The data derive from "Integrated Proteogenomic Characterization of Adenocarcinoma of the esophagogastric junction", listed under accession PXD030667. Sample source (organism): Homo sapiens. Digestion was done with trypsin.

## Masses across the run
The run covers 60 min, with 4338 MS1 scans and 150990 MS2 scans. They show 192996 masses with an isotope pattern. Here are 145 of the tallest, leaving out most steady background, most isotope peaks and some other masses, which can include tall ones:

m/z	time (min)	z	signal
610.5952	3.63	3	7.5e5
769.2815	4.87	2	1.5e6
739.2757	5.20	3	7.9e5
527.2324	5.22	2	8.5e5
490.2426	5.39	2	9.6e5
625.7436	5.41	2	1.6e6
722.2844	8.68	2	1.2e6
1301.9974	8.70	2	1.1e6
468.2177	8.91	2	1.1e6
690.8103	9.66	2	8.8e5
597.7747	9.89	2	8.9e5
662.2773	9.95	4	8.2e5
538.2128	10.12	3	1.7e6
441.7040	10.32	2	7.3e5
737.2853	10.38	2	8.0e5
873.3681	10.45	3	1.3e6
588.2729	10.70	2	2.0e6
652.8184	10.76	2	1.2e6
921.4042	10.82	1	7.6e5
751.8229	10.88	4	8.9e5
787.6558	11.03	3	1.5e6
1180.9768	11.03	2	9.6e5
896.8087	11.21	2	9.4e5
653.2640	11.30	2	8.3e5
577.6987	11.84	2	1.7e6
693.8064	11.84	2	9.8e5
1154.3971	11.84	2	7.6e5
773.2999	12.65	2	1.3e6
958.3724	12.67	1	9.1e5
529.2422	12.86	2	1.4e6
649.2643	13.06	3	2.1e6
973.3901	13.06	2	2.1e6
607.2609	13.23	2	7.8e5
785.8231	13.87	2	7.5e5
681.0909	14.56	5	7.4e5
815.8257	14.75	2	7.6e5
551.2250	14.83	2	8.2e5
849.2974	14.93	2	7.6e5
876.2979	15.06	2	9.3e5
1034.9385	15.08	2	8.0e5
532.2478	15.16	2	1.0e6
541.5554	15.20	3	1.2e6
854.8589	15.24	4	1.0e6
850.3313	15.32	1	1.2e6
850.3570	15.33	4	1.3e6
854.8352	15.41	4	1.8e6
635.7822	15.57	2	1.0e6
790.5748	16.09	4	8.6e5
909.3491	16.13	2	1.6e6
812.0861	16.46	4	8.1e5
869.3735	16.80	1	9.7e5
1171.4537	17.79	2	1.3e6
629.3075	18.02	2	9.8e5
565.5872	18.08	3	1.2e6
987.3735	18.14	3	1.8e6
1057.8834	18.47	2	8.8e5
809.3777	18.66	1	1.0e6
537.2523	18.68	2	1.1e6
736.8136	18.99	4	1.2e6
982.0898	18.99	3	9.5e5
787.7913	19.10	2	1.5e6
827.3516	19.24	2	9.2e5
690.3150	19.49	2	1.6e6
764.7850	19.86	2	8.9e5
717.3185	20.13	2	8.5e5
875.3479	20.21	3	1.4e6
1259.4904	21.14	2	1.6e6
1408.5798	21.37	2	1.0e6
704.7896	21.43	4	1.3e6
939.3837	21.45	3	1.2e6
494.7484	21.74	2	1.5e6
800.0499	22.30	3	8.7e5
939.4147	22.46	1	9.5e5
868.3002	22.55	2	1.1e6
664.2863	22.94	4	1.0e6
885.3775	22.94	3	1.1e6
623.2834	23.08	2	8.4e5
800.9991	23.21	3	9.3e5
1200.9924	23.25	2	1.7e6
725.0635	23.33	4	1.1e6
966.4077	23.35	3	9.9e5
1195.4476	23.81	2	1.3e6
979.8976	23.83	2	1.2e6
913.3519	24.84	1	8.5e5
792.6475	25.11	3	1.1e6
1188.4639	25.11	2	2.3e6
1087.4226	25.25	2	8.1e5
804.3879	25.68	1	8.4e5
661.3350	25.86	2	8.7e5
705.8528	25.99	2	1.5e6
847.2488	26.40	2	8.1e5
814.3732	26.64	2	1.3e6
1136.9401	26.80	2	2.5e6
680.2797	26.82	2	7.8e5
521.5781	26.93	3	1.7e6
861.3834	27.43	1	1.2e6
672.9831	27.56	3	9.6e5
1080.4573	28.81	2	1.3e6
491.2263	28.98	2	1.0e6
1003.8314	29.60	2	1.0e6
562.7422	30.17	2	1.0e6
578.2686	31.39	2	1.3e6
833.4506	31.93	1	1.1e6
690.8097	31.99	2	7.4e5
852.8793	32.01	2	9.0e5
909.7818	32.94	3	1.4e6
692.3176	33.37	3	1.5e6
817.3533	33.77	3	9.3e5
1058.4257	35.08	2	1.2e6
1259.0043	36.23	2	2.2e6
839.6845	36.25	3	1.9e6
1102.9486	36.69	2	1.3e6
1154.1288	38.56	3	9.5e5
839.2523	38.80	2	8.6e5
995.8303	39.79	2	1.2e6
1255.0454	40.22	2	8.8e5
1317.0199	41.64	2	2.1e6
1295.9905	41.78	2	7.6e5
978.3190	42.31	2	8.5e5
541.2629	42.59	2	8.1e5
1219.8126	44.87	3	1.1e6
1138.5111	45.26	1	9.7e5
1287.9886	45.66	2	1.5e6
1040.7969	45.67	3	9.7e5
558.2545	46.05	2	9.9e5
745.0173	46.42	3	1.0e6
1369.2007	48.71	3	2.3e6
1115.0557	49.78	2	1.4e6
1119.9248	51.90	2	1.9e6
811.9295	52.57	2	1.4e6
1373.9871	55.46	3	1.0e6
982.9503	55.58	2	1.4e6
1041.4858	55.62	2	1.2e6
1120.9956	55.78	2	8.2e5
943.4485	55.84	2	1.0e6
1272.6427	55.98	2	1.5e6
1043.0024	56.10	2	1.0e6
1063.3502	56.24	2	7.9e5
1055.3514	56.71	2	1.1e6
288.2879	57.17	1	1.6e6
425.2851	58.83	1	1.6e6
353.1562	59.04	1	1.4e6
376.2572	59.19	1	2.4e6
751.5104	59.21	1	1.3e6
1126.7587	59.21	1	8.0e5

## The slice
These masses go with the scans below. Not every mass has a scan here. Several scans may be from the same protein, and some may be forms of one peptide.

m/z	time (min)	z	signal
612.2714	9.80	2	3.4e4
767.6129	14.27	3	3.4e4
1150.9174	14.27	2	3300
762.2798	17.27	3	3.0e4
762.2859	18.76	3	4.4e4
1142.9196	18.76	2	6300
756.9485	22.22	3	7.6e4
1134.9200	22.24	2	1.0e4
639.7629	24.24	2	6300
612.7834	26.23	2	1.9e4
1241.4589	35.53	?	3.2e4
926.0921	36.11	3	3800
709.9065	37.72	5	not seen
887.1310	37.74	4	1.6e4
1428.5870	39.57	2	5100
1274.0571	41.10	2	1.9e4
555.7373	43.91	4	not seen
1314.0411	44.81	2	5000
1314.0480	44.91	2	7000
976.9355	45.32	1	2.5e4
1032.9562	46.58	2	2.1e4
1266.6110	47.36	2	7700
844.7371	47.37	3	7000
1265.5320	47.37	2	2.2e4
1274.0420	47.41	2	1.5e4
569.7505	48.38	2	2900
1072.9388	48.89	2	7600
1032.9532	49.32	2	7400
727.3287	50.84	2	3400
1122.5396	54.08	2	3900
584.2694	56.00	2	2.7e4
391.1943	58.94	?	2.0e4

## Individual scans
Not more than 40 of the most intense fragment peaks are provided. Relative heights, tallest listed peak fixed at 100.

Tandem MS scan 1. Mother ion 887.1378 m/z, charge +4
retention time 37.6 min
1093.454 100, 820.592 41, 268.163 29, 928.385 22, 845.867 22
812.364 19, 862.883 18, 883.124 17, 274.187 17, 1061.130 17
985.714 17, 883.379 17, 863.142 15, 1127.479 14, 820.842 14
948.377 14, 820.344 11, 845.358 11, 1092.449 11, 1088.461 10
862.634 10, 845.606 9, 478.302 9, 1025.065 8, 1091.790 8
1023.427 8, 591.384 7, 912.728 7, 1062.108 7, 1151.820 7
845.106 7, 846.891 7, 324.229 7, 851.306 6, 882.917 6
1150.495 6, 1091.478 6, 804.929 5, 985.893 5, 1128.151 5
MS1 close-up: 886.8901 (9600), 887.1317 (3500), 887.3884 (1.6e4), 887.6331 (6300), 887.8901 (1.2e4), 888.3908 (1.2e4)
Peaks accounted for: 274.187 (y2 +VR), 812.364 (y7), 928.385 (y16 2+), 985.893 (y17 2+ +D), 985.714 (y25 3+), 1023.427 (y26 3+ +L), 1093.454 (y28 3+ +PL), 820.344 (y28 4+), 845.106 (y29 4+ +V), 268.163 (b3 +PAV), 478.302 (b5 +PL), 591.384 (b6 +L), 845.867 (b15 2+), 1150.495 (y20-NH3 2+), 862.634 (parent-H3PO4 4+), 324.229 (internal PLL), 820.592 (y28 4+ isotope), 820.842 (y28 4+ 2nd isotope), 845.358 (y29 4+ isotope), 845.606 (y29 4+ 2nd isotope), 862.883 (parent-H3PO4 4+ isotope), 863.142 (parent-H3PO4 4+ 2nd isotope)
Ranking:
1. PAVPLLNS[+79.9663]NNEKMSDPNMEANSHYGHNDDVR 30%
2. PAVPLLNSNNEKMS[+79.9663]DPNMEANSHYGHNDDVR 25%
Positional isomers that this scan does not fully resolve.
From: Platelet endothelial cell adhesion molecule (PECAM1, P16284), if the peptide is right

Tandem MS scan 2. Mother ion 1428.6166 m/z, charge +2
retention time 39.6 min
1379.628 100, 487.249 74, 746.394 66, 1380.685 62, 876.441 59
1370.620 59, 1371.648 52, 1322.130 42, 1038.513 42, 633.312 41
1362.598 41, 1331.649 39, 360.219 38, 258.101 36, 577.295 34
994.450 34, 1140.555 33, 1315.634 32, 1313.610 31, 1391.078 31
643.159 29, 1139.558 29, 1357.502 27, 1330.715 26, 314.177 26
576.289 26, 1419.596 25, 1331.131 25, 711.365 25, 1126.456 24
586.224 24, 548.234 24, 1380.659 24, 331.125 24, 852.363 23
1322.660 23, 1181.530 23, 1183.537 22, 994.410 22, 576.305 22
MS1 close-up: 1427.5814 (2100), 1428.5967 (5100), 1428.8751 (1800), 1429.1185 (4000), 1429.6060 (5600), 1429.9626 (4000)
Peaks accounted for: 360.219 (y3 +NVK), 576.305 (y5 +SE), 633.312 (y6 +G), 746.394 (y7 +L), 1038.513 (y9 +YE), 1139.558 (y10 +T), 1380.685 (y12 +LQ), 487.249 (b4), 1379.628 (parent-H3PO4 2+), 1419.596 (parent-H2O 2+), 331.125 (internal SEN), 1140.555 (y10 isotope)
Ranking:
1. TKQEPSS[+79.9663]QGS[+79.9663]QSALQTYELGSENVK 20%
2. TKQEPS[+79.9663]S[+79.9663]QGSQSALQTYELGSENVK 15%
3. TKQEPS[+79.9663]SQGS[+79.9663]QSALQTYELGSENVK 15%
4. TKQEPSSQGS[+79.9663]QS[+79.9663]ALQTYELGSENVK 15%
Positional isomers that this scan does not fully resolve.
From: Transmembrane protein 154 (TMEM154, Q6P9G4), if the peptide is right

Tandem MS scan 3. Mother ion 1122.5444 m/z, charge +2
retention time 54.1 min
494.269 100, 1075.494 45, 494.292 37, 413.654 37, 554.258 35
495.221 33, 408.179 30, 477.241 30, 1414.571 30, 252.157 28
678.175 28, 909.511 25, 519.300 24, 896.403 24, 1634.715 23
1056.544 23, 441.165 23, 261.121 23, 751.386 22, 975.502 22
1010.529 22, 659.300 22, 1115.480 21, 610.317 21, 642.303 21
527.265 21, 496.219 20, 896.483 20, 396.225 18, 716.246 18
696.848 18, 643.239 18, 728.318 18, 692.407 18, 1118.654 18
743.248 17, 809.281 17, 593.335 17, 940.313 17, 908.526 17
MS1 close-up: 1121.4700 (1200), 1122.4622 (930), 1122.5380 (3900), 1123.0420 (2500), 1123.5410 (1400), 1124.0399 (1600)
Peaks accounted for: 494.269 (y4), 593.335 (y5 +V), 692.407 (y6 +V), 477.241 (y4-NH3), 659.300 (b8-H2O), 1634.715 (b17-NH3)
Ranking:
1. SSSGTGLSSPPLAT[+79.9663]QTVVPLQH 15%
2. S[+79.9663]SSGTGLSSPPLATQTVVPLQH 15%
3. SSSGTGLSS[+79.9663]PPLATQTVVPLQH 10%
4. SSSGTGLS[+79.9663]SPPLATQTVVPLQH 5%
Positional isomers that this scan does not fully resolve.
From: Transmembrane protein 39B (TMEM39B, Q9GZU3), if the peptide is right

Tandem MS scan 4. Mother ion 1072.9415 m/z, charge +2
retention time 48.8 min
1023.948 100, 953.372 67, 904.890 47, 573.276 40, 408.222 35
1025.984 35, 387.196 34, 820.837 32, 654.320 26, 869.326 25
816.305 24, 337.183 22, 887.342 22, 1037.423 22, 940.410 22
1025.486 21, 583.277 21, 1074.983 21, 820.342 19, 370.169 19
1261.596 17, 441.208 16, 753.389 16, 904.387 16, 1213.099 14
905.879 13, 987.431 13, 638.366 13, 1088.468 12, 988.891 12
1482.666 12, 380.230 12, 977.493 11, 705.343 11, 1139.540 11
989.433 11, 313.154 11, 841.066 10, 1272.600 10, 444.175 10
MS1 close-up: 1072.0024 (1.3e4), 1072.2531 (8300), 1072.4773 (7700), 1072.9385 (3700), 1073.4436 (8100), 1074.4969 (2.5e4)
Peaks accounted for: 387.196 (y3 +PDR), 573.276 (y4 +W), 816.305 (y5 +Y[+79.9663]), 887.342 (y6 +A), 869.326 (y14 2+), 953.372 (y16 2+ +PA), 988.891 (y17 2+ +A), 1037.423 (y18 2+ +P), 337.183 (b4), 408.222 (b5 +A), 370.169 (y3-NH3), 820.342 (y14-H3PO4 2+), 904.387 (y16-H3PO4 2+), 380.230 (a5), 1023.948 (parent-H3PO4 2+), 820.837 (y14-H3PO4 2+ isotope)
Ranking:
1. APAPAPAESGES[+79.9663]LAY[+79.9663]WPDR 75%
2. APAPAPAES[+79.9663]GESLAY[+79.9663]WPDR 25%
Positional isomers that this scan does not fully resolve.
From: Protein FAM83F (FAM83F, Q8NEG4)

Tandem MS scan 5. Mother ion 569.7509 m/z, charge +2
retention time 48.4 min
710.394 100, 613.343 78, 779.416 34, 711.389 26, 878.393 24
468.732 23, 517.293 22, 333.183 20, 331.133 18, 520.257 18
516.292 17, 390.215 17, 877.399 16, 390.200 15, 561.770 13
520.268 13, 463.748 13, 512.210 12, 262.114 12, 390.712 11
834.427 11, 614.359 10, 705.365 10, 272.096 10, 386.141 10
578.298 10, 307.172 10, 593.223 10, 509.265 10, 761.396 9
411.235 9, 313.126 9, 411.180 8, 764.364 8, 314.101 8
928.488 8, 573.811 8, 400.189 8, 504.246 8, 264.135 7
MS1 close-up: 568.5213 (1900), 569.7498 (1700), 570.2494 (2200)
Peaks accounted for: 516.292 (y4), 613.343 (y5 +P), 307.172 (y5 2+), 710.394 (y6 +P), 877.399 (y7 +S[+79.9663]), 262.114 (b2 +NF), 779.416 (y7-H3PO4), 390.215 (y7-H3PO4 2+), 463.748 (y8-H3PO4 2+)
Ranking:
1. NFS[+79.9663]PPPFPR 99%
From: Coiled-coil domain-containing protein 125 (CCDC125, Q86Z20)

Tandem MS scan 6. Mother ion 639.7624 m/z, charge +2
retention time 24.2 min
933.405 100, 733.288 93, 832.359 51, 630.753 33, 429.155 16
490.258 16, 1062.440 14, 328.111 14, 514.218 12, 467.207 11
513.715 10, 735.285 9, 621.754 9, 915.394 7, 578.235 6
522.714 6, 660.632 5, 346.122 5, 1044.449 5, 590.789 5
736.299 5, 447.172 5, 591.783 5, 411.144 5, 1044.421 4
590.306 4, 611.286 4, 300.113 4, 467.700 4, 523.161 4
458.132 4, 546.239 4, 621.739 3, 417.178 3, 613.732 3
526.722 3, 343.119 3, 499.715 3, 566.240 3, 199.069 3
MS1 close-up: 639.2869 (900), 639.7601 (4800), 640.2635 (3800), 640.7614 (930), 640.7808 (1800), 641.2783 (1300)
Peaks accounted for: 490.258 (y4), 733.288 (y5 +Y[+79.9663]), 832.359 (y6 +V), 933.405 (y7 +T), 467.207 (y7 2+), 1062.440 (y8 +E), 346.122 (b3 +DTE), 447.172 (b4 +T), 546.239 (b5 +V), 915.394 (y7-H2O), 1044.449 (y8-H2O), 522.714 (y8-H2O 2+), 199.069 (b2-H2O), 328.111 (b3-H2O), 429.155 (b4-H2O), 630.753 (parent-H2O 2+)
Ranking:
1. DTETVY[+79.9663]SEVR 99%
From: Platelet endothelial cell adhesion molecule (PECAM1, P16284)

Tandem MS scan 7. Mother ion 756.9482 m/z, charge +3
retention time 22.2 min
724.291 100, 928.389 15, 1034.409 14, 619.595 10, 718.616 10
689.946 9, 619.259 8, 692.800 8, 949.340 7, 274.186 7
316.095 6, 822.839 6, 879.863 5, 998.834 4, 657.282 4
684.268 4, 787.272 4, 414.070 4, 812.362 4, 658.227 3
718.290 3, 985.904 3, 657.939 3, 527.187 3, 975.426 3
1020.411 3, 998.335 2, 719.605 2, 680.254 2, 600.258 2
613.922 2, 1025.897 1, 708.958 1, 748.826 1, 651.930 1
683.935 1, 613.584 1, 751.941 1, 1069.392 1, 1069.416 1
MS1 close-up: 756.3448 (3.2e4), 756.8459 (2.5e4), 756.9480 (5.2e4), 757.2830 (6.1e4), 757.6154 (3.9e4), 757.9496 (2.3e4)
Peaks accounted for: 274.186 (y2 +VR), 812.362 (y7), 975.426 (y8 +Y), 600.258 (y10 2+ +SH), 657.282 (y11 2+ +N), 692.800 (y12 2+ +A), 822.839 (y14 2+ +ME), 879.863 (y15 2+ +N), 928.389 (y16 2+ +P), 619.259 (y16 3+), 985.904 (y17 2+ +D), 414.070 (b3 +MS[+79.9663]D), 998.335 (b17 2+), 1020.411 (y18-H3PO4 2+), 316.095 (b3-H3PO4), 527.187 (b5-H3PO4), 658.227 (b6-H3PO4), 787.272 (b7-H3PO4), 680.254 (b12-H3PO4 2+), 949.340 (b17-H3PO4 2+), 724.291 (parent-H3PO4 3+), 619.595 (y16 3+ isotope), 998.834 (b17 2+ isotope)
Ranking:
1. MS[+79.9663]DPNMEANSHYGHNDDVR 99%
From: Platelet endothelial cell adhesion molecule (PECAM1, P16284)

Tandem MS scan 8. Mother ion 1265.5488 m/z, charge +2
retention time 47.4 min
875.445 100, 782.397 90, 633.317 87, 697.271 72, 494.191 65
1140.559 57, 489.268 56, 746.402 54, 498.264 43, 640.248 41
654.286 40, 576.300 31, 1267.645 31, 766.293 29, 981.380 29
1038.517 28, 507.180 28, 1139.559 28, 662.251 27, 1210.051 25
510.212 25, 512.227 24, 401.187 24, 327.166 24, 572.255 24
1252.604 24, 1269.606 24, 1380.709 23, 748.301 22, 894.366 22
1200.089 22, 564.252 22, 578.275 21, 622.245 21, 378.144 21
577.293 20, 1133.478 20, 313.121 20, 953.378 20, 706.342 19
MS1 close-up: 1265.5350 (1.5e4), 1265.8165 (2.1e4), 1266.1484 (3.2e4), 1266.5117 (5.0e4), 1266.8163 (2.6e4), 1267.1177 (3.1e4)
Peaks accounted for: 489.268 (y4), 576.300 (y5 +S), 633.317 (y6 +G), 746.402 (y7 +L), 875.445 (y8 +E), 1038.517 (y9 +Y), 1139.559 (y10 +T), 1380.709 (y12 +LQ), 1210.051 (y22 2+), 640.248 (b6), 697.271 (b7 +G), 494.191 (b5-H2O), 622.245 (b6-H2O), 766.293 (b8-H3PO4), 894.366 (b9-H3PO4), 981.380 (b10-H3PO4)
Ranking:
1. [-17.0265]-QEPSSQGS[+79.9663]QSALQTYELGSENVK 65%
2. [-17.0265]-QEPS[+79.9663]SQGSQSALQTYELGSENVK 15%
3. [-17.0265]-QEPSS[+79.9663]QGSQSALQTYELGSENVK 10%
4. [-17.0265]-QEPSSQGSQS[+79.9663]ALQTYELGSENVK 10%
Positional isomers that this scan does not fully resolve.
From: Transmembrane protein 154 (TMEM154, Q6P9G4)

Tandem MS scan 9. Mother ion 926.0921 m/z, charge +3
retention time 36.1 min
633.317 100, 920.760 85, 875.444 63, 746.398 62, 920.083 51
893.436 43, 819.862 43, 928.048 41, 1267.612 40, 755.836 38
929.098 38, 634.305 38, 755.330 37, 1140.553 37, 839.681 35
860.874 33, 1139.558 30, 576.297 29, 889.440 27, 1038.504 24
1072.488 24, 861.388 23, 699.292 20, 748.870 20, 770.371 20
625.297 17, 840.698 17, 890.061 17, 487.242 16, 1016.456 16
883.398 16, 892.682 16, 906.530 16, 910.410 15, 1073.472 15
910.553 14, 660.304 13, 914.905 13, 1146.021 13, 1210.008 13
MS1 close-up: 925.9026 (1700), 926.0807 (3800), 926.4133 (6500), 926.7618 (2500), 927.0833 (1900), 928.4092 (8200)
Peaks accounted for: 576.297 (y5), 633.317 (y6 +G), 746.398 (y7 +L), 875.444 (y8 +E), 1038.504 (y9 +Y), 1139.558 (y10 +T), 1267.612 (y11 +Q), 634.305 (y11 2+), 487.242 (b4), 755.330 (b14 2+), 1072.488 (b19 2+), 625.297 (y11-H2O 2+), 770.371 (b15-H3PO4 2+), 860.874 (b16-H2O 2+), 893.436 (parent-H3PO4 3+), 920.083 (parent-H2O 3+), 755.836 (b14 2+ isotope), 1140.553 (y10 isotope)
Ranking:
1. TKQEPS[+79.9663]SQGSQSALQTYELGSENVK 25%
2. TKQEPSS[+79.9663]QGSQSALQTYELGSENVK 20%
3. TKQEPSSQGSQS[+79.9663]ALQTYELGSENVK 20%
4. TKQEPSSQGS[+79.9663]QSALQTYELGSENVK 15%
Positional isomers that this scan does not fully resolve.
From: Transmembrane protein 154 (TMEM154, Q6P9G4)

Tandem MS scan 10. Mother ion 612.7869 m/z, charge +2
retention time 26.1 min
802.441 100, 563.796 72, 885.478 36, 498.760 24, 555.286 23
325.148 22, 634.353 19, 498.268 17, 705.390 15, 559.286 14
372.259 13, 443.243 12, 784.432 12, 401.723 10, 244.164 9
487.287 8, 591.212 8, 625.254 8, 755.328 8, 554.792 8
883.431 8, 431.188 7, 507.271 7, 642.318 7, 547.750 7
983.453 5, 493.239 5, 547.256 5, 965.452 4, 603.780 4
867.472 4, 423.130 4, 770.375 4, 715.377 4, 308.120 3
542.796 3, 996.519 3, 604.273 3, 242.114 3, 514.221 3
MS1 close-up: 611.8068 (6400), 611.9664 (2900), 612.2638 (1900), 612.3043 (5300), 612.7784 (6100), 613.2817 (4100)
Peaks accounted for: 244.164 (y2 +PK), 372.259 (y3 +K), 487.287 (y4 +D), 634.353 (y5 +F), 705.390 (y6 +A), 802.441 (y7 +P), 401.723 (y7 2+), 983.453 (y8 +T[+79.9663]), 242.114 (b2 +[+42.0106]-AQ), 423.130 (b3 +T[+79.9663]), 591.212 (b5 +PA), 784.432 (y7-H2O), 885.478 (y8-H3PO4), 965.452 (y8-H2O), 443.243 (y8-H3PO4 2+), 507.271 (y9-H3PO4 2+), 547.256 (y9-H2O 2+), 547.750 (y9-NH3 2+), 325.148 (b3-H3PO4), 493.239 (b5-H3PO4), 755.328 (b7-H3PO4), 883.431 (b8-H3PO4), 563.796 (parent-H3PO4 2+), 603.780 (parent-H2O 2+), 604.273 (parent-NH3 2+), 431.188 (internal PAFD), 559.286 (internal PAFDK)
Ranking:
1. [+42.0106]-AQT[+79.9663]PAFDKPK 99%
From: Adenosine deaminase (ADA, P00813)

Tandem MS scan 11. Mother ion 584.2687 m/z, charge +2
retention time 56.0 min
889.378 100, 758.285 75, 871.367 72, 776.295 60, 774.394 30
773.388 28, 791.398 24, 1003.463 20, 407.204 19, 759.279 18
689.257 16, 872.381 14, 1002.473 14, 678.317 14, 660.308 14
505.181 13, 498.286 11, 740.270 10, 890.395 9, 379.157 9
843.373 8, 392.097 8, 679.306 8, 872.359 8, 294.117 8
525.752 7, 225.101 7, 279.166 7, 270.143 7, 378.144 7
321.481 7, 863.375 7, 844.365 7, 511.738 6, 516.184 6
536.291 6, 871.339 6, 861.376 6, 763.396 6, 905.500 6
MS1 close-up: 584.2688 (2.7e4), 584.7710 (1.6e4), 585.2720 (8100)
Peaks accounted for: 279.166 (y2 +IF), 225.101 (b2 +SH), 392.097 (b3 +S[+79.9663]), 505.181 (b4 +L), 689.257 (b6 +PS), 776.295 (b7 +S), 889.378 (b8 +I), 1002.473 (b9 +I), 294.117 (b3-H3PO4), 407.204 (b4-H3PO4), 678.317 (b7-H3PO4), 758.285 (b7-H2O), 791.398 (b8-H3PO4), 871.367 (b8-H2O), 378.144 (internal S[+79.9663]LP)
Ranking:
1. SHS[+79.9663]LPSSIIF 95%
From: Coiled-coil domain-containing protein 125 (CCDC125, Q86Z20)

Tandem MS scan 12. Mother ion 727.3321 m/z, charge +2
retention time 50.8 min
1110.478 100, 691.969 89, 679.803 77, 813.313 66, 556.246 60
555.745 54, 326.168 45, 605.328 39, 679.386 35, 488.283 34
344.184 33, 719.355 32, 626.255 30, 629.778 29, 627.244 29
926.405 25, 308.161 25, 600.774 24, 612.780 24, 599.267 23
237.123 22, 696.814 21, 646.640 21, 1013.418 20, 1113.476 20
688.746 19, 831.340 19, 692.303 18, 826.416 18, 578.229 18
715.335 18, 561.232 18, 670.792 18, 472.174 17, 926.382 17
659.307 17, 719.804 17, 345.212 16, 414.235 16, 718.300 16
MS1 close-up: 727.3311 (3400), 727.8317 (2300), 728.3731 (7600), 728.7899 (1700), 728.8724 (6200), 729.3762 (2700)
Peaks accounted for: 345.212 (y3 +PTK), 627.244 (y5 +DS[+79.9663]), 813.313 (y6 +W), 926.405 (y7 +I), 1013.418 (y8 +S), 1110.478 (y9 +P), 555.745 (y9 2+), 344.184 (b3 +ETL), 414.235 (y4-H3PO4), 715.335 (y6-H3PO4), 326.168 (b3-H2O), 556.246 (y9 2+ isotope)
Ranking:
1. ETLPSIWDS[+79.9663]PTK 98%
From: Dolichyl-phosphate beta-glucosyltransferase (ALG5, Q9Y673)

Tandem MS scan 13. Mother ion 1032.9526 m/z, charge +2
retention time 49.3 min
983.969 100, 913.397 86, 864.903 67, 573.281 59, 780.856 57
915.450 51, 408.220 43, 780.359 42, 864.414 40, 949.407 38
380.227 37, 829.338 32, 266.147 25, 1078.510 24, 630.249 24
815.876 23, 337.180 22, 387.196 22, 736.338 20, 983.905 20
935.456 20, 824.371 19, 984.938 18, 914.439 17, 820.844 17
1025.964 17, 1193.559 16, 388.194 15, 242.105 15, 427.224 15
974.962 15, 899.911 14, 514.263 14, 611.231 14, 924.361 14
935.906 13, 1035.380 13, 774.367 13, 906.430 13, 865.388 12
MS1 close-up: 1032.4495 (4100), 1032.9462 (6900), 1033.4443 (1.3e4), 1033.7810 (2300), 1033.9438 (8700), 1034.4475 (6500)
Peaks accounted for: 387.196 (y3 +PDR), 573.281 (y4 +W), 736.338 (y5 +Y), 1193.559 (y10), 829.338 (y14 2+), 913.397 (y16 2+ +PA), 337.180 (b4), 408.220 (b5 +A), 780.359 (y14-H3PO4 2+), 820.844 (y14-NH3 2+), 815.876 (y15-H3PO4 2+), 864.414 (y16-H3PO4 2+), 899.911 (y17-H3PO4 2+), 774.367 (b9-H3PO4), 380.227 (a5), 983.969 (parent-H3PO4 2+), 266.147 (internal PAP), 780.856 (y14-H3PO4 2+ isotope)
Ranking:
1. APAPAPAES[+79.9663]GESLAYWPDR 85%
2. APAPAPAESGES[+79.9663]LAYWPDR 5%
Positional isomers that this scan does not fully resolve.
From: Protein FAM83F (FAM83F, Q8NEG4)

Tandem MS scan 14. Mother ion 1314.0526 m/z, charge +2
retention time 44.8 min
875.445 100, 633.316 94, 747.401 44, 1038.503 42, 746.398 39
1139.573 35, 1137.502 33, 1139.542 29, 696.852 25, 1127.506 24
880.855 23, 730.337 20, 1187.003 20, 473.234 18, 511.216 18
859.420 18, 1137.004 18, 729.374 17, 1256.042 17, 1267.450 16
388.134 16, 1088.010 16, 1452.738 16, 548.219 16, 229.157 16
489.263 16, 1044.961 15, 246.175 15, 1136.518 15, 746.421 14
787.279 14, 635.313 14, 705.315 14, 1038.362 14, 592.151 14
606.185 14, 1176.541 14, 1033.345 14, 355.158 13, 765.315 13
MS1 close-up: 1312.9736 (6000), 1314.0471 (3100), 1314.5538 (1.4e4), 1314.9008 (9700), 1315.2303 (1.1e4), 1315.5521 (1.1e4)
Peaks accounted for: 489.263 (y4), 633.316 (y6 +GS), 746.398 (y7 +L), 875.445 (y8 +E), 1038.503 (y9 +Y), 1139.542 (y10 +T), 355.158 (b3 +QEP), 729.374 (y7-NH3), 1044.961 (y19-NH3 2+), 511.216 (b5-H3PO4)
Ranking:
1. QEPS[+79.9663]SQGSQS[+79.9663]ALQTYELGSENVK 25%
2. QEPSS[+79.9663]QGSQS[+79.9663]ALQTYELGSENVK 25%
3. QEPSSQGS[+79.9663]QS[+79.9663]ALQTYELGSENVK 15%
4. QEPSS[+79.9663]QGS[+79.9663]QSALQTYELGSENVK 10%
Positional isomers that this scan does not fully resolve.
From: Transmembrane protein 154 (TMEM154, Q6P9G4), if the peptide is right

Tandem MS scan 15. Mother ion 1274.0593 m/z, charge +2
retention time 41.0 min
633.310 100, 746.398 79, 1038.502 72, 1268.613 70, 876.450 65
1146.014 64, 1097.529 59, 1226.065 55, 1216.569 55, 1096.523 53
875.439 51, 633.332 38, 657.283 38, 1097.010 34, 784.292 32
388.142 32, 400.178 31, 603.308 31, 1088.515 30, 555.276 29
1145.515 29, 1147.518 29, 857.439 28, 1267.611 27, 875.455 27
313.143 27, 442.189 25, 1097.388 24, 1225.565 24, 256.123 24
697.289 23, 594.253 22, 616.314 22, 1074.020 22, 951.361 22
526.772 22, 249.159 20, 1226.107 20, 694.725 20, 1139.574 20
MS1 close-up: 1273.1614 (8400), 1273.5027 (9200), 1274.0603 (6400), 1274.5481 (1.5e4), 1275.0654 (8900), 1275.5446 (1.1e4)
Peaks accounted for: 633.310 (y6), 746.398 (y7 +L), 875.439 (y8 +E), 1038.502 (y9 +Y), 1139.574 (y10 +T), 1267.611 (y11 +Q), 1145.515 (y21 2+), 442.189 (b4), 657.283 (b6 +SQ), 857.439 (y8-H2O), 1096.523 (y21-H3PO4 2+), 697.289 (b7-NH3), 784.292 (b8-NH3), 388.142 (internal GSEN), 400.178 (internal PSSQ), 1146.014 (y21 2+ isotope)
Ranking:
1. QEPSSQGSQS[+79.9663]ALQTYELGSENVK 50%
2. QEPSSQGS[+79.9663]QSALQTYELGSENVK 30%
3. QEPSS[+79.9663]QGSQSALQTYELGSENVK 5%
Positional isomers that this scan does not fully resolve.
From: Transmembrane protein 154 (TMEM154, Q6P9G4)

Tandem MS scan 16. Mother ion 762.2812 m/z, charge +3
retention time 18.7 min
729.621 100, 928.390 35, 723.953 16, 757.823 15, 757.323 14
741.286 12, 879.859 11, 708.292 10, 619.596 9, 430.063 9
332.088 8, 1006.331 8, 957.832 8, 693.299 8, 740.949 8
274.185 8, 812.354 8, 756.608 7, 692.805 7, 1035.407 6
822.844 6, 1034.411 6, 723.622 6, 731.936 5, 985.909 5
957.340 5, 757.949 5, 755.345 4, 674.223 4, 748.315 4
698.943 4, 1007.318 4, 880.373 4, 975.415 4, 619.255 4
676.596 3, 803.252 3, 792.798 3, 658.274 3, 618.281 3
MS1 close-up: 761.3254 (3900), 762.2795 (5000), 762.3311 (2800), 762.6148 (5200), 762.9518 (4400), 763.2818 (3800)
Against scan 7, this peptide measures about 16.00 Da heavier. The peaks in common include scan 7's y2, y7, y8, y12 2+, y14 2+, y15 2+, y16 2+ and y17 2+. Moved by the same mass, divided by the ion's charge: that scan's b3 to 430.063, b17 2+ to 1006.331.
Peaks accounted for: 274.185 (y2 +VR), 618.281 (y5 +NDD), 755.345 (y6 +H), 812.354 (y7 +G), 975.415 (y8 +Y), 692.805 (y12 2+), 757.323 (y13 2+ +E), 822.844 (y14 2+ +M), 879.859 (y15 2+ +N), 928.390 (y16 2+ +P), 985.909 (y17 2+ +D), 430.063 (b3 +M[+15.9949]S[+79.9663]D), 1006.331 (b17 2+), 748.315 (y13-H2O 2+), 332.088 (b3-H3PO4), 674.223 (b6-H3PO4), 957.340 (b17-H3PO4 2+), 729.621 (parent-H3PO4 3+), 740.949 (parent-CH4SO 3+), 756.608 (parent-NH3 3+), 741.286 (parent-CH4SO 3+ isotope), 757.823 (y13 2+ isotope)
Ranking:
1. M[+15.9949]S[+79.9663]DPNMEANSHYGHNDDVR 99%
From: Platelet endothelial cell adhesion molecule (PECAM1, P16284)

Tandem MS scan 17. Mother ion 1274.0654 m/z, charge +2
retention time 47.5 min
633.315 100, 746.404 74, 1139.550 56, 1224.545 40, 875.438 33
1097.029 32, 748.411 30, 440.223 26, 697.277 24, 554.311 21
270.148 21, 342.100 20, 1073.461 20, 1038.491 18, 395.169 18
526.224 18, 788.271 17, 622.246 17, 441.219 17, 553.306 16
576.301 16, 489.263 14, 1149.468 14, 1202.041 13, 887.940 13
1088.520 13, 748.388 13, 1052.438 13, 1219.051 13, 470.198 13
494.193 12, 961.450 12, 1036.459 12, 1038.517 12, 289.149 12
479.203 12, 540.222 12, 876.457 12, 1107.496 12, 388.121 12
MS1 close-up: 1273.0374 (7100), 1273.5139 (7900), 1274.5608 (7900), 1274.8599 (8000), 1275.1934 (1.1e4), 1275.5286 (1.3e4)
Peaks accounted for: 489.263 (y4), 576.301 (y5 +S), 633.315 (y6 +G), 746.404 (y7 +L), 875.438 (y8 +E), 1038.517 (y9 +Y), 1139.550 (y10 +T), 697.277 (b7-NH3)
Ranking:
1. QEPSSQGSQS[+79.9663]ALQTYELGSENVK 60%
2. QEPSSQGS[+79.9663]QSALQTYELGSENVK 25%
Positional isomers that this scan does not fully resolve.
From: Transmembrane protein 154 (TMEM154, Q6P9G4), if the peptide is right

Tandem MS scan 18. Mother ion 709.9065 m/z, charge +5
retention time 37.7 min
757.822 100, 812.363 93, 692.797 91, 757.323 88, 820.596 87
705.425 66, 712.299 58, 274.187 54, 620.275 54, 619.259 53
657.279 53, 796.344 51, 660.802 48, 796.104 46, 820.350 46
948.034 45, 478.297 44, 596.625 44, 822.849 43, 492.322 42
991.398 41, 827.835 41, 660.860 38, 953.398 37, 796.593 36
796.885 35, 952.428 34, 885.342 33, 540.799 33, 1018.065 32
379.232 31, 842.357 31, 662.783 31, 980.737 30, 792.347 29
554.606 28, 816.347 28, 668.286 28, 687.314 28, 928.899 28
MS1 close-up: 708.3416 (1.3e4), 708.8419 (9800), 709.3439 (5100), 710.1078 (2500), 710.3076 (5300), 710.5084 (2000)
Peaks accounted for: 274.187 (y2 +VR), 812.363 (y7), 657.279 (y11 2+), 692.797 (y12 2+ +A), 757.323 (y13 2+ +E), 822.849 (y14 2+ +M), 619.259 (y16 3+ +PN), 478.297 (b5), 705.425 (b7 +LN), 796.885 (b15-H3PO4 2+), 757.822 (y13 2+ isotope)
Ranking:
1. PAVPLLNSNNEKMS[+79.9663]DPNMEANSHYGHNDDVR 50%
2. PAVPLLNS[+79.9663]NNEKMSDPNMEANSHYGHNDDVR 40%
Positional isomers that this scan does not fully resolve.
From: Platelet endothelial cell adhesion molecule (PECAM1, P16284)

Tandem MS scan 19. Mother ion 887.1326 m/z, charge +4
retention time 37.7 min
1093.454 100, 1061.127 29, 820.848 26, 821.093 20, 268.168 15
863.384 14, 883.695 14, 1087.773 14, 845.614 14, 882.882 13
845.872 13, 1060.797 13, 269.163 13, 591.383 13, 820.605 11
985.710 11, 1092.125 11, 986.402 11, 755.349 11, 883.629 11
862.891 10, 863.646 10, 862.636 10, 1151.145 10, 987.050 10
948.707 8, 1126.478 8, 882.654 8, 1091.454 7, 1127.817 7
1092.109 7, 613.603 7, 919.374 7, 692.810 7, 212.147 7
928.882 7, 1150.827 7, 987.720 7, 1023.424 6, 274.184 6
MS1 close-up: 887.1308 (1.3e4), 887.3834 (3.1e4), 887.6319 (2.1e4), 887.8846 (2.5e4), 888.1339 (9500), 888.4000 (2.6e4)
Peaks accounted for: 274.184 (y2 +VR), 755.349 (y6), 692.810 (y12 2+), 985.710 (y25 3+), 1023.424 (y26 3+ +L), 1061.127 (y27 3+ +L), 1093.454 (y28 3+ +P), 1126.478 (y29 3+ +V), 268.168 (b3 +PAV), 591.383 (b6 +PLL), 845.872 (b15 2+), 1091.454 (b29 3+), 919.374 (y16-H2O 2+), 862.636 (parent-H3PO4 4+), 882.882 (parent-NH3 4+), 862.891 (parent-H3PO4 4+ isotope)
Ranking:
1. PAVPLLNSNNEKMS[+79.9663]DPNMEANSHYGHNDDVR 30%
2. PAVPLLNS[+79.9663]NNEKMSDPNMEANSHYGHNDDVR 20%
3. PAVPLLNSNNEKMSDPNMEANS[+79.9663]HYGHNDDVR 15%
Positional isomers that this scan does not fully resolve.
From: Platelet endothelial cell adhesion molecule (PECAM1, P16284), if the peptide is right

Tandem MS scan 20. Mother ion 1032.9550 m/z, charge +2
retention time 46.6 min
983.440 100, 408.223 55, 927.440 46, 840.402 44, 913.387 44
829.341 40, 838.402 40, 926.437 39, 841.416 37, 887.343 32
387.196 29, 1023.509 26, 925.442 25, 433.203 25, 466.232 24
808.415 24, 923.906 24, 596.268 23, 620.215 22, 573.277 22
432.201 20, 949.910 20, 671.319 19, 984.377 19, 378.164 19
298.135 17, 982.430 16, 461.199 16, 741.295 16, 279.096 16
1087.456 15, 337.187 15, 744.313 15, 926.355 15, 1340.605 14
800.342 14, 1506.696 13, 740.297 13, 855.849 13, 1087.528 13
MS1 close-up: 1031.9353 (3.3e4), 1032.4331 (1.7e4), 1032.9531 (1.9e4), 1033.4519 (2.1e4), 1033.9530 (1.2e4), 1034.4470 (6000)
Same precursor as scan 13, but 3 min earlier. A modification may sit on another residue here, which would move the fragments between the two sites. The peaks in common include that scan's b4, b5, y3, y4, y14 2+ and y16 2+.
Peaks accounted for: 387.196 (y3 +PDR), 573.277 (y4 +W), 887.343 (y6 +AY[+79.9663]), 1087.456 (y8 +SL), 829.341 (y14 2+), 913.387 (y16 2+ +PA), 337.187 (b4), 408.223 (b5 +A), 855.849 (y15-H2O 2+), 466.232 (internal PAPAE)
Ranking:
1. APAPAPAESGESLAY[+79.9663]WPDR 70%
2. APAPAPAESGES[+79.9663]LAYWPDR 20%
Positional isomers that this scan does not fully resolve.
From: Protein FAM83F (FAM83F, Q8NEG4)

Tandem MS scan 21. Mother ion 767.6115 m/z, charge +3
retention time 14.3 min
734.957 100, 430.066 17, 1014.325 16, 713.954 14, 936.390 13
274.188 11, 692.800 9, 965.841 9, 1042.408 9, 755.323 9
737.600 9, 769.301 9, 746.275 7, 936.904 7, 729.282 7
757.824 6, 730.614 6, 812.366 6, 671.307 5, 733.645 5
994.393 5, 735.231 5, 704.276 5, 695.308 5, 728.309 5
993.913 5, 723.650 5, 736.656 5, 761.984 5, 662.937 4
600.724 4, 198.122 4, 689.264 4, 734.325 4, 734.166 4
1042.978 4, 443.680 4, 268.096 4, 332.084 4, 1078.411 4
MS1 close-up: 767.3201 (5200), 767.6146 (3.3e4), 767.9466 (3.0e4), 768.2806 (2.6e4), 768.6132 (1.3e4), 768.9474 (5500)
Compared with scan 16, the neutral mass is about 15.99 Da heavier. Recurring here: scan 16's b3, y2, y7 and y12 2+. Moved by the same mass, divided by the ion's charge: scan 16's b17 2+ to 1014.325, y16 2+ to 936.390, y17 2+ to 993.913.
Peaks accounted for: 274.188 (y2 +VR), 812.366 (y7), 692.800 (y12 2+), 936.390 (y16 2+), 993.913 (y17 2+ +D), 662.937 (y17 3+), 430.066 (b3 +M[+15.9949]S[+79.9663]D), 1014.325 (b17 2+), 734.957 (parent-H3PO4 3+)
Ranking:
1. M[+15.9949]S[+79.9663]DPNM[+15.9949]EANSHYGHNDDVR 90%
From: Platelet endothelial cell adhesion molecule (PECAM1, P16284)

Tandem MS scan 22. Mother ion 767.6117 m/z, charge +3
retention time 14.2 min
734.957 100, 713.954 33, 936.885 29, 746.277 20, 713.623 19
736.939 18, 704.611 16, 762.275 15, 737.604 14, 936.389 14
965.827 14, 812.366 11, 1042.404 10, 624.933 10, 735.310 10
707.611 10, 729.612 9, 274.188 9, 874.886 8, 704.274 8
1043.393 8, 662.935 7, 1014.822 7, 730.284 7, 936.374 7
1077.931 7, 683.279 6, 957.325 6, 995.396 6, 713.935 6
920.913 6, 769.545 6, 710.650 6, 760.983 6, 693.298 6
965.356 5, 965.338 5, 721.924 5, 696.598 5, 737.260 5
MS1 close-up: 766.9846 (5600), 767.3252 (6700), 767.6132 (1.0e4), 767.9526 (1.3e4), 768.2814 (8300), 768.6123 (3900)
The same precursor as scan 21 and at about the same time. Recurring here: that scan's y2, y7, y16 2+ and y17 3+.
Peaks accounted for: 274.188 (y2 +VR), 812.366 (y7), 936.389 (y16 2+), 662.935 (y17 3+ +D), 965.338 (b17-H3PO4 2+), 734.957 (parent-H3PO4 3+), 936.885 (y16 2+ isotope)
Ranking:
1. M[+15.9949]S[+79.9663]DPNM[+15.9949]EANSHYGHNDDVR 55%
From: Platelet endothelial cell adhesion molecule (PECAM1, P16284), if the peptide is right

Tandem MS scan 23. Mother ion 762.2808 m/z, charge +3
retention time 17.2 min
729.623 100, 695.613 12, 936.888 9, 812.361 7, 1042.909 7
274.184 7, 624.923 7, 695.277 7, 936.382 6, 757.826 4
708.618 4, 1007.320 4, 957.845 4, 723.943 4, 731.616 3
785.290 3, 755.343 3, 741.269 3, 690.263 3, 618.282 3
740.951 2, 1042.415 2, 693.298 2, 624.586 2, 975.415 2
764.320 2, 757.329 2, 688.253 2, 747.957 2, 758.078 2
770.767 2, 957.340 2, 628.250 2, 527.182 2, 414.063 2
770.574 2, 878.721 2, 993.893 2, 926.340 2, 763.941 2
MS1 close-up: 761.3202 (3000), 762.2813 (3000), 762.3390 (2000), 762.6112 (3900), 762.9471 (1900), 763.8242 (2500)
Same precursor as scan 16. A modification may sit on another residue here, which would move the fragments between the two sites. Recurring here: that scan's y2, y5, y6, y7, y8 and y13 2+.
Peaks accounted for: 274.184 (y2 +VR), 618.282 (y5 +NDD), 755.343 (y6 +H), 812.361 (y7 +G), 975.415 (y8 +Y), 757.329 (y13 2+), 936.382 (y16 2+ +PNM[+15.9949]), 993.893 (y17 2+ +D), 414.063 (b3 +MS[+79.9663]D), 527.182 (b5-H3PO4), 688.253 (b12-H3PO4 2+), 785.290 (b14-H3PO4 2+), 957.340 (b17-H3PO4 2+), 729.623 (parent-H3PO4 3+), 740.951 (parent-CH4SO 3+), 936.888 (y16 2+ isotope), 957.845 (b17-H3PO4 2+ isotope)
Ranking:
1. MS[+79.9663]DPNM[+15.9949]EANSHYGHNDDVR 98%
From: Platelet endothelial cell adhesion molecule (PECAM1, P16284)

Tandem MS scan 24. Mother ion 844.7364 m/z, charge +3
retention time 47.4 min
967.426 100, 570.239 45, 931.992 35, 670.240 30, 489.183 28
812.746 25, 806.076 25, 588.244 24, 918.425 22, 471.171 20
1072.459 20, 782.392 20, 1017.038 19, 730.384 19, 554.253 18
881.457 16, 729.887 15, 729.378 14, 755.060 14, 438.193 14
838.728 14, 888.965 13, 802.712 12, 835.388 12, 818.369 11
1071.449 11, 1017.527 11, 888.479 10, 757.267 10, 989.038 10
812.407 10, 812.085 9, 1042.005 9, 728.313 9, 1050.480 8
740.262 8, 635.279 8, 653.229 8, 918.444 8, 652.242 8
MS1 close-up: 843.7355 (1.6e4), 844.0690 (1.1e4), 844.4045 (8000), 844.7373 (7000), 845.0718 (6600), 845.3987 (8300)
Peaks accounted for: 782.392 (y6), 881.457 (y7 +V), 888.479 (y16 2+), 931.992 (y17 2+ +S), 1017.038 (y19 2+ +GL), 670.240 (b7), 757.267 (b8 +S), 652.242 (b7-H2O), 812.085 (parent-H3PO4 3+), 838.728 (parent-H2O 3+)
Ranking:
1. S[+79.9663]SSGTGLSSPPLATQTVVPLQHC[+57.0215]K 30%
2. SS[+79.9663]SGTGLSSPPLATQTVVPLQHC[+57.0215]K 15%
3. SSS[+79.9663]GTGLSSPPLATQTVVPLQHC[+57.0215]K 15%
Positional isomers that this scan does not fully resolve.
From: Transmembrane protein 39B (TMEM39B, Q9GZU3), if the peptide is right

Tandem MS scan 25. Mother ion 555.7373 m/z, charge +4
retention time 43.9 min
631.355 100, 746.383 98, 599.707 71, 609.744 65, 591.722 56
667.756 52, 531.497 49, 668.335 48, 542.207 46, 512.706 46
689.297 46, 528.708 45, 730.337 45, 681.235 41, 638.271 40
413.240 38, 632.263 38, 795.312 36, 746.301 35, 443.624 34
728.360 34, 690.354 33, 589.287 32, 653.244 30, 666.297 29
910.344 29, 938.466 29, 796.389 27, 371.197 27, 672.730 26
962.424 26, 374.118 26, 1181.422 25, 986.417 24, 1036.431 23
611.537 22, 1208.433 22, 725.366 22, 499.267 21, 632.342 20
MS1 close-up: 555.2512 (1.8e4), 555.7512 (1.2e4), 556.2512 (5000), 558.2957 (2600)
Peaks accounted for: 371.197 (y3 +SHK), 631.355 (y5 +LF), 746.383 (y6 +D), 599.707 (b10 2+), 681.235 (b11 2+ +Y), 795.312 (b13 2+ +LD), 728.360 (y6-H2O), 986.417 (b9-H3PO4), 1181.422 (b10-NH3), 632.263 (b11-H3PO4 2+), 672.730 (b11-NH3 2+), 746.301 (b13-H3PO4 2+), 374.118 (internal DEE)
Ranking:
1. GDS[+79.9663]KKDDEENYLDLFSHK 70%
2. GDSKKDDEENY[+79.9663]LDLFSHK 20%
Positional isomers that this scan does not fully resolve.
From: KH domain-containing, RNA-binding, signal transduction-associated protein 1 (KHDRBS1, Q07666)

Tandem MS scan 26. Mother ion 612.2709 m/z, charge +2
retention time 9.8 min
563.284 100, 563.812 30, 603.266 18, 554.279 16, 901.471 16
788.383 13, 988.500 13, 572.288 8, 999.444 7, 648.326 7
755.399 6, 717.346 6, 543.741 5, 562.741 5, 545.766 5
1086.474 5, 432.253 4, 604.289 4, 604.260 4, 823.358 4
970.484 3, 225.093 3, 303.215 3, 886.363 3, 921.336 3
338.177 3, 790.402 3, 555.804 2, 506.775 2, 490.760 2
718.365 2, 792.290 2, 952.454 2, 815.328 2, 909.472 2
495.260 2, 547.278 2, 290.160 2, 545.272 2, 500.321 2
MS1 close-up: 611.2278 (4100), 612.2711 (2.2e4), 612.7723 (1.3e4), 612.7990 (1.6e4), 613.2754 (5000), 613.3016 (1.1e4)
Peaks accounted for: 303.215 (y2 +KR), 432.253 (y3 +E), 547.278 (y4 +D), 648.326 (y5 +T), 815.328 (y6 +S[+79.9663]), 886.363 (y7 +A), 999.444 (y8 +L), 1086.474 (y9 +S), 543.741 (y9 2+), 225.093 (b2 +HS), 338.177 (b3 +L), 792.290 (b7), 921.336 (b8 +E), 717.346 (y6-H3PO4), 788.383 (y7-H3PO4), 901.471 (y8-H3PO4), 988.500 (y9-H3PO4), 823.358 (b8-H3PO4), 563.284 (parent-H3PO4 2+), 603.266 (parent-H2O 2+)
Ranking:
1. HSLAS[+79.9663]TDEKR 98%
From: Prolow-density lipoprotein receptor-related protein 1 (LRP1, Q07954)

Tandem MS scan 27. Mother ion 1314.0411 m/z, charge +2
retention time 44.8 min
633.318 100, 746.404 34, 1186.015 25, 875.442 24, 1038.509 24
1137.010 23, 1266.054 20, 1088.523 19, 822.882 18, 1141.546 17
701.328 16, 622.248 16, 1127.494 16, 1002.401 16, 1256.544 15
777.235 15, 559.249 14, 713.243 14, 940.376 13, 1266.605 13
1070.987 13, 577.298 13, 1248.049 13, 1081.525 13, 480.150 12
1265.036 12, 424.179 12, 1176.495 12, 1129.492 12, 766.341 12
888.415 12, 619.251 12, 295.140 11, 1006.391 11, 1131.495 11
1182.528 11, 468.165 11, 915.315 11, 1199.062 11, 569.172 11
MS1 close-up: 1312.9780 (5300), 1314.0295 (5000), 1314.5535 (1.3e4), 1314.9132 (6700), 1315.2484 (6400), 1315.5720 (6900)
Peaks accounted for: 633.318 (y6), 746.404 (y7 +L), 875.442 (y8 +E), 1038.509 (y9 +Y), 766.341 (y13 2+), 1176.495 (y21-H2O 2+), 424.179 (b4-H3PO4), 777.235 (b7-NH3), 1182.528 (b12-H3PO4), 1265.036 (parent-H3PO4 2+), 480.150 (internal PS[+79.9663]SQ)
Ranking:
1. QEPS[+79.9663]SQGSQSALQT[+79.9663]YELGSENVK 25%
2. QEPSS[+79.9663]QGSQSALQT[+79.9663]YELGSENVK 15%
3. QEPS[+79.9663]SQGSQS[+79.9663]ALQTYELGSENVK 10%
4. QEPSSQGS[+79.9663]QSALQT[+79.9663]YELGSENVK 5%
Positional isomers that this scan does not fully resolve.
From: Transmembrane protein 154 (TMEM154, Q6P9G4), if the peptide is right

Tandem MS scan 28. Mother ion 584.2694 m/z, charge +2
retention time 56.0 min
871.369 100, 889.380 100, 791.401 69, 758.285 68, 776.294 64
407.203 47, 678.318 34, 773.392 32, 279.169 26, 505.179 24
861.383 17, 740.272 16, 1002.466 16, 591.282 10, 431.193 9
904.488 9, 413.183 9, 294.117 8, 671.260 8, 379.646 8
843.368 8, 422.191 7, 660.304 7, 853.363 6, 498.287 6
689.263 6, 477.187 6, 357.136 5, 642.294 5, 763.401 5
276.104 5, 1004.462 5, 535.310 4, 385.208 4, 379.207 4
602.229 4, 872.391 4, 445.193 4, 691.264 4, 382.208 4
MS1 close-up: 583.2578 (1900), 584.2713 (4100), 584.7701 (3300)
Same precursor as scan 11 and at about the same time. Shared peaks include that scan's b4, b6, b7, b8, b9 and y2.
Peaks accounted for: 279.169 (y2 +IF), 505.179 (b4), 602.229 (b5 +P), 689.263 (b6 +S), 776.294 (b7 +S), 889.380 (b8 +I), 445.193 (b8 2+), 1002.466 (b9 +I), 294.117 (b3-H3PO4), 407.203 (b4-H3PO4), 591.282 (b6-H3PO4), 678.318 (b7-H3PO4), 758.285 (b7-H2O), 379.646 (b7-H2O 2+), 791.401 (b8-H3PO4), 871.369 (b8-H2O), 904.488 (b9-H3PO4), 477.187 (a4), 861.383 (a8), 385.208 (internal LPSS), 498.287 (internal PSSII)
Ranking:
1. SHS[+79.9663]LPSSIIF 90%
2. S[+79.9663]HSLPSSIIF 10%
Positional isomers that this scan does not fully resolve.
From: Coiled-coil domain-containing protein 125 (CCDC125, Q86Z20)

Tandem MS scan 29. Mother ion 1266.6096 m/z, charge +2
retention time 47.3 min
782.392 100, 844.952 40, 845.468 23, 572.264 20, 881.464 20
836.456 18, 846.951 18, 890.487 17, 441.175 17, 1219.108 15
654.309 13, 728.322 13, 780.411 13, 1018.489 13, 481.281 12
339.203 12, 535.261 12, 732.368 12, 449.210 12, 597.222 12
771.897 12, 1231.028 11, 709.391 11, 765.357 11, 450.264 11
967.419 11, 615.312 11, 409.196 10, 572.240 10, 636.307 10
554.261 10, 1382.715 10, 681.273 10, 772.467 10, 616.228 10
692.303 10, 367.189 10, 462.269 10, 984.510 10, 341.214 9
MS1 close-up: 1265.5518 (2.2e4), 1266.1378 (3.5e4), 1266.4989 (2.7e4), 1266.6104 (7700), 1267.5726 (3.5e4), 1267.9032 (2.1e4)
Peaks accounted for: 572.264 (y4), 782.392 (y6 +PL), 881.464 (y7 +V), 844.952 (y15 2+), 765.357 (y6-NH3), 836.456 (y15-NH3 2+), 339.203 (internal PLQ)
Ranking:
1. S[+79.9663]SSGTGLSSPPLATQTVVPLQHC[+57.0215]K 30%
2. SSSGTGLSS[+79.9663]PPLATQTVVPLQHC[+57.0215]K 10%
3. SS[+79.9663]SGTGLSSPPLATQTVVPLQHC[+57.0215]K 5%
4. SSS[+79.9663]GTGLSSPPLATQTVVPLQHC[+57.0215]K 5%
Positional isomers that this scan does not fully resolve.
From: Transmembrane protein 39B (TMEM39B, Q9GZU3), if the peptide is right

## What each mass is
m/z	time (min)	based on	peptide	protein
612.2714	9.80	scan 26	HSLAS[+79.9663]TDEKR	LRP1
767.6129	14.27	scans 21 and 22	M[+15.9949]S[+79.9663]DPNM[+15.9949]EANSHYGHNDDVR	PECAM1
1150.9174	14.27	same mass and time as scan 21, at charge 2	M[+15.9949]S[+79.9663]DPNM[+15.9949]EANSHYGHNDDVR	PECAM1
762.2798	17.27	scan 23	MS[+79.9663]DPNM[+15.9949]EANSHYGHNDDVR	PECAM1
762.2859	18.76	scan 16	M[+15.9949]S[+79.9663]DPNMEANSHYGHNDDVR	PECAM1
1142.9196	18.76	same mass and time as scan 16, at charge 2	M[+15.9949]S[+79.9663]DPNMEANSHYGHNDDVR	PECAM1
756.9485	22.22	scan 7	MS[+79.9663]DPNMEANSHYGHNDDVR	PECAM1
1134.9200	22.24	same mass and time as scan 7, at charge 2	MS[+79.9663]DPNMEANSHYGHNDDVR	PECAM1
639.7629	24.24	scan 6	DTETVY[+79.9663]SEVR	PECAM1
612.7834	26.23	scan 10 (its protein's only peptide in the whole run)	[+42.0106]-AQT[+79.9663]PAFDKPK	ADA (rests on one peptide)
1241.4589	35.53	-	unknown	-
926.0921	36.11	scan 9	TKQEPS[+79.9663]SQGSQSALQTYELGSENVK (site uncertain)	TMEM154
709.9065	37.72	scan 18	PAVPLLNSNNEKMS[+79.9663]DPNMEANSHYGHNDDVR (site uncertain)	PECAM1
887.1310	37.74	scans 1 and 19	PAVPLLNS[+79.9663]NNEKMSDPNMEANSHYGHNDDVR (only a guess)	PECAM1, if the peptide is right
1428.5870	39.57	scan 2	TKQEPSS[+79.9663]QGS[+79.9663]QSALQTYELGSENVK (only a guess)	TMEM154, if the peptide is right
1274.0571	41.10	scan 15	QEPSSQGSQS[+79.9663]ALQTYELGSENVK (site uncertain)	TMEM154
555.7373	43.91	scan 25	GDS[+79.9663]KKDDEENYLDLFSHK (site uncertain)	KHDRBS1
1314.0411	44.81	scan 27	QEPS[+79.9663]SQGSQSALQT[+79.9663]YELGSENVK (only a guess)	TMEM154, if the peptide is right
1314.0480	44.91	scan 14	QEPS[+79.9663]SQGSQS[+79.9663]ALQTYELGSENVK (only a guess)	TMEM154, if the peptide is right
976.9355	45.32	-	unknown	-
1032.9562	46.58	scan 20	APAPAPAESGESLAY[+79.9663]WPDR (site uncertain)	FAM83F
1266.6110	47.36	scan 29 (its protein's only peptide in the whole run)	S[+79.9663]SSGTGLSSPPLATQTVVPLQHC[+57.0215]K (only a guess)	TMEM39B, if the peptide is right (rests on one peptide)
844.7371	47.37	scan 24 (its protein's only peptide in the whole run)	S[+79.9663]SSGTGLSSPPLATQTVVPLQHC[+57.0215]K (only a guess)	TMEM39B, if the peptide is right (rests on one peptide)
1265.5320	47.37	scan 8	[-17.0265]-QEPSSQGS[+79.9663]QSALQTYELGSENVK (site uncertain)	TMEM154
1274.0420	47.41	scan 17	QEPSSQGSQS[+79.9663]ALQTYELGSENVK (uncertain)	TMEM154, if the peptide is right
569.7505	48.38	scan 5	NFS[+79.9663]PPPFPR	CCDC125
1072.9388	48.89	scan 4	APAPAPAESGES[+79.9663]LAY[+79.9663]WPDR (site uncertain)	FAM83F
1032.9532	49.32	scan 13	APAPAPAES[+79.9663]GESLAYWPDR (site uncertain)	FAM83F
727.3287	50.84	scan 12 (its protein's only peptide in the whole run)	ETLPSIWDS[+79.9663]PTK	ALG5 (rests on one peptide)
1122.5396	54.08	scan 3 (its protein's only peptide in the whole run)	SSSGTGLSSPPLAT[+79.9663]QTVVPLQH (only a guess)	TMEM39B, if the peptide is right (rests on one peptide)
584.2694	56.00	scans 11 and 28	SHS[+79.9663]LPSSIIF	CCDC125
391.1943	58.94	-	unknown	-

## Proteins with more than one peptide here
- Scans 5, 11 and 28: 2 peptides of Coiled-coil domain-containing protein 125 (CCDC125, Q86Z20). These scans cover residues 56-64 and 502-511 of its 511 residues.
- Scans 6, 7, 16, 18, 21 and 23: 3 peptides of Platelet endothelial cell adhesion molecule (PECAM1, P16284). These scans cover residues 640-670 and 708-717 of its 738 residues. Scans 1, 19 and 22 may belong here too.
- Scans 8, 9 and 15: 2 peptides of Transmembrane protein 154 (TMEM154, Q6P9G4). These scans cover residues 106-130 of its 183 residues. Scans 2, 14, 17 and 27 may belong here too.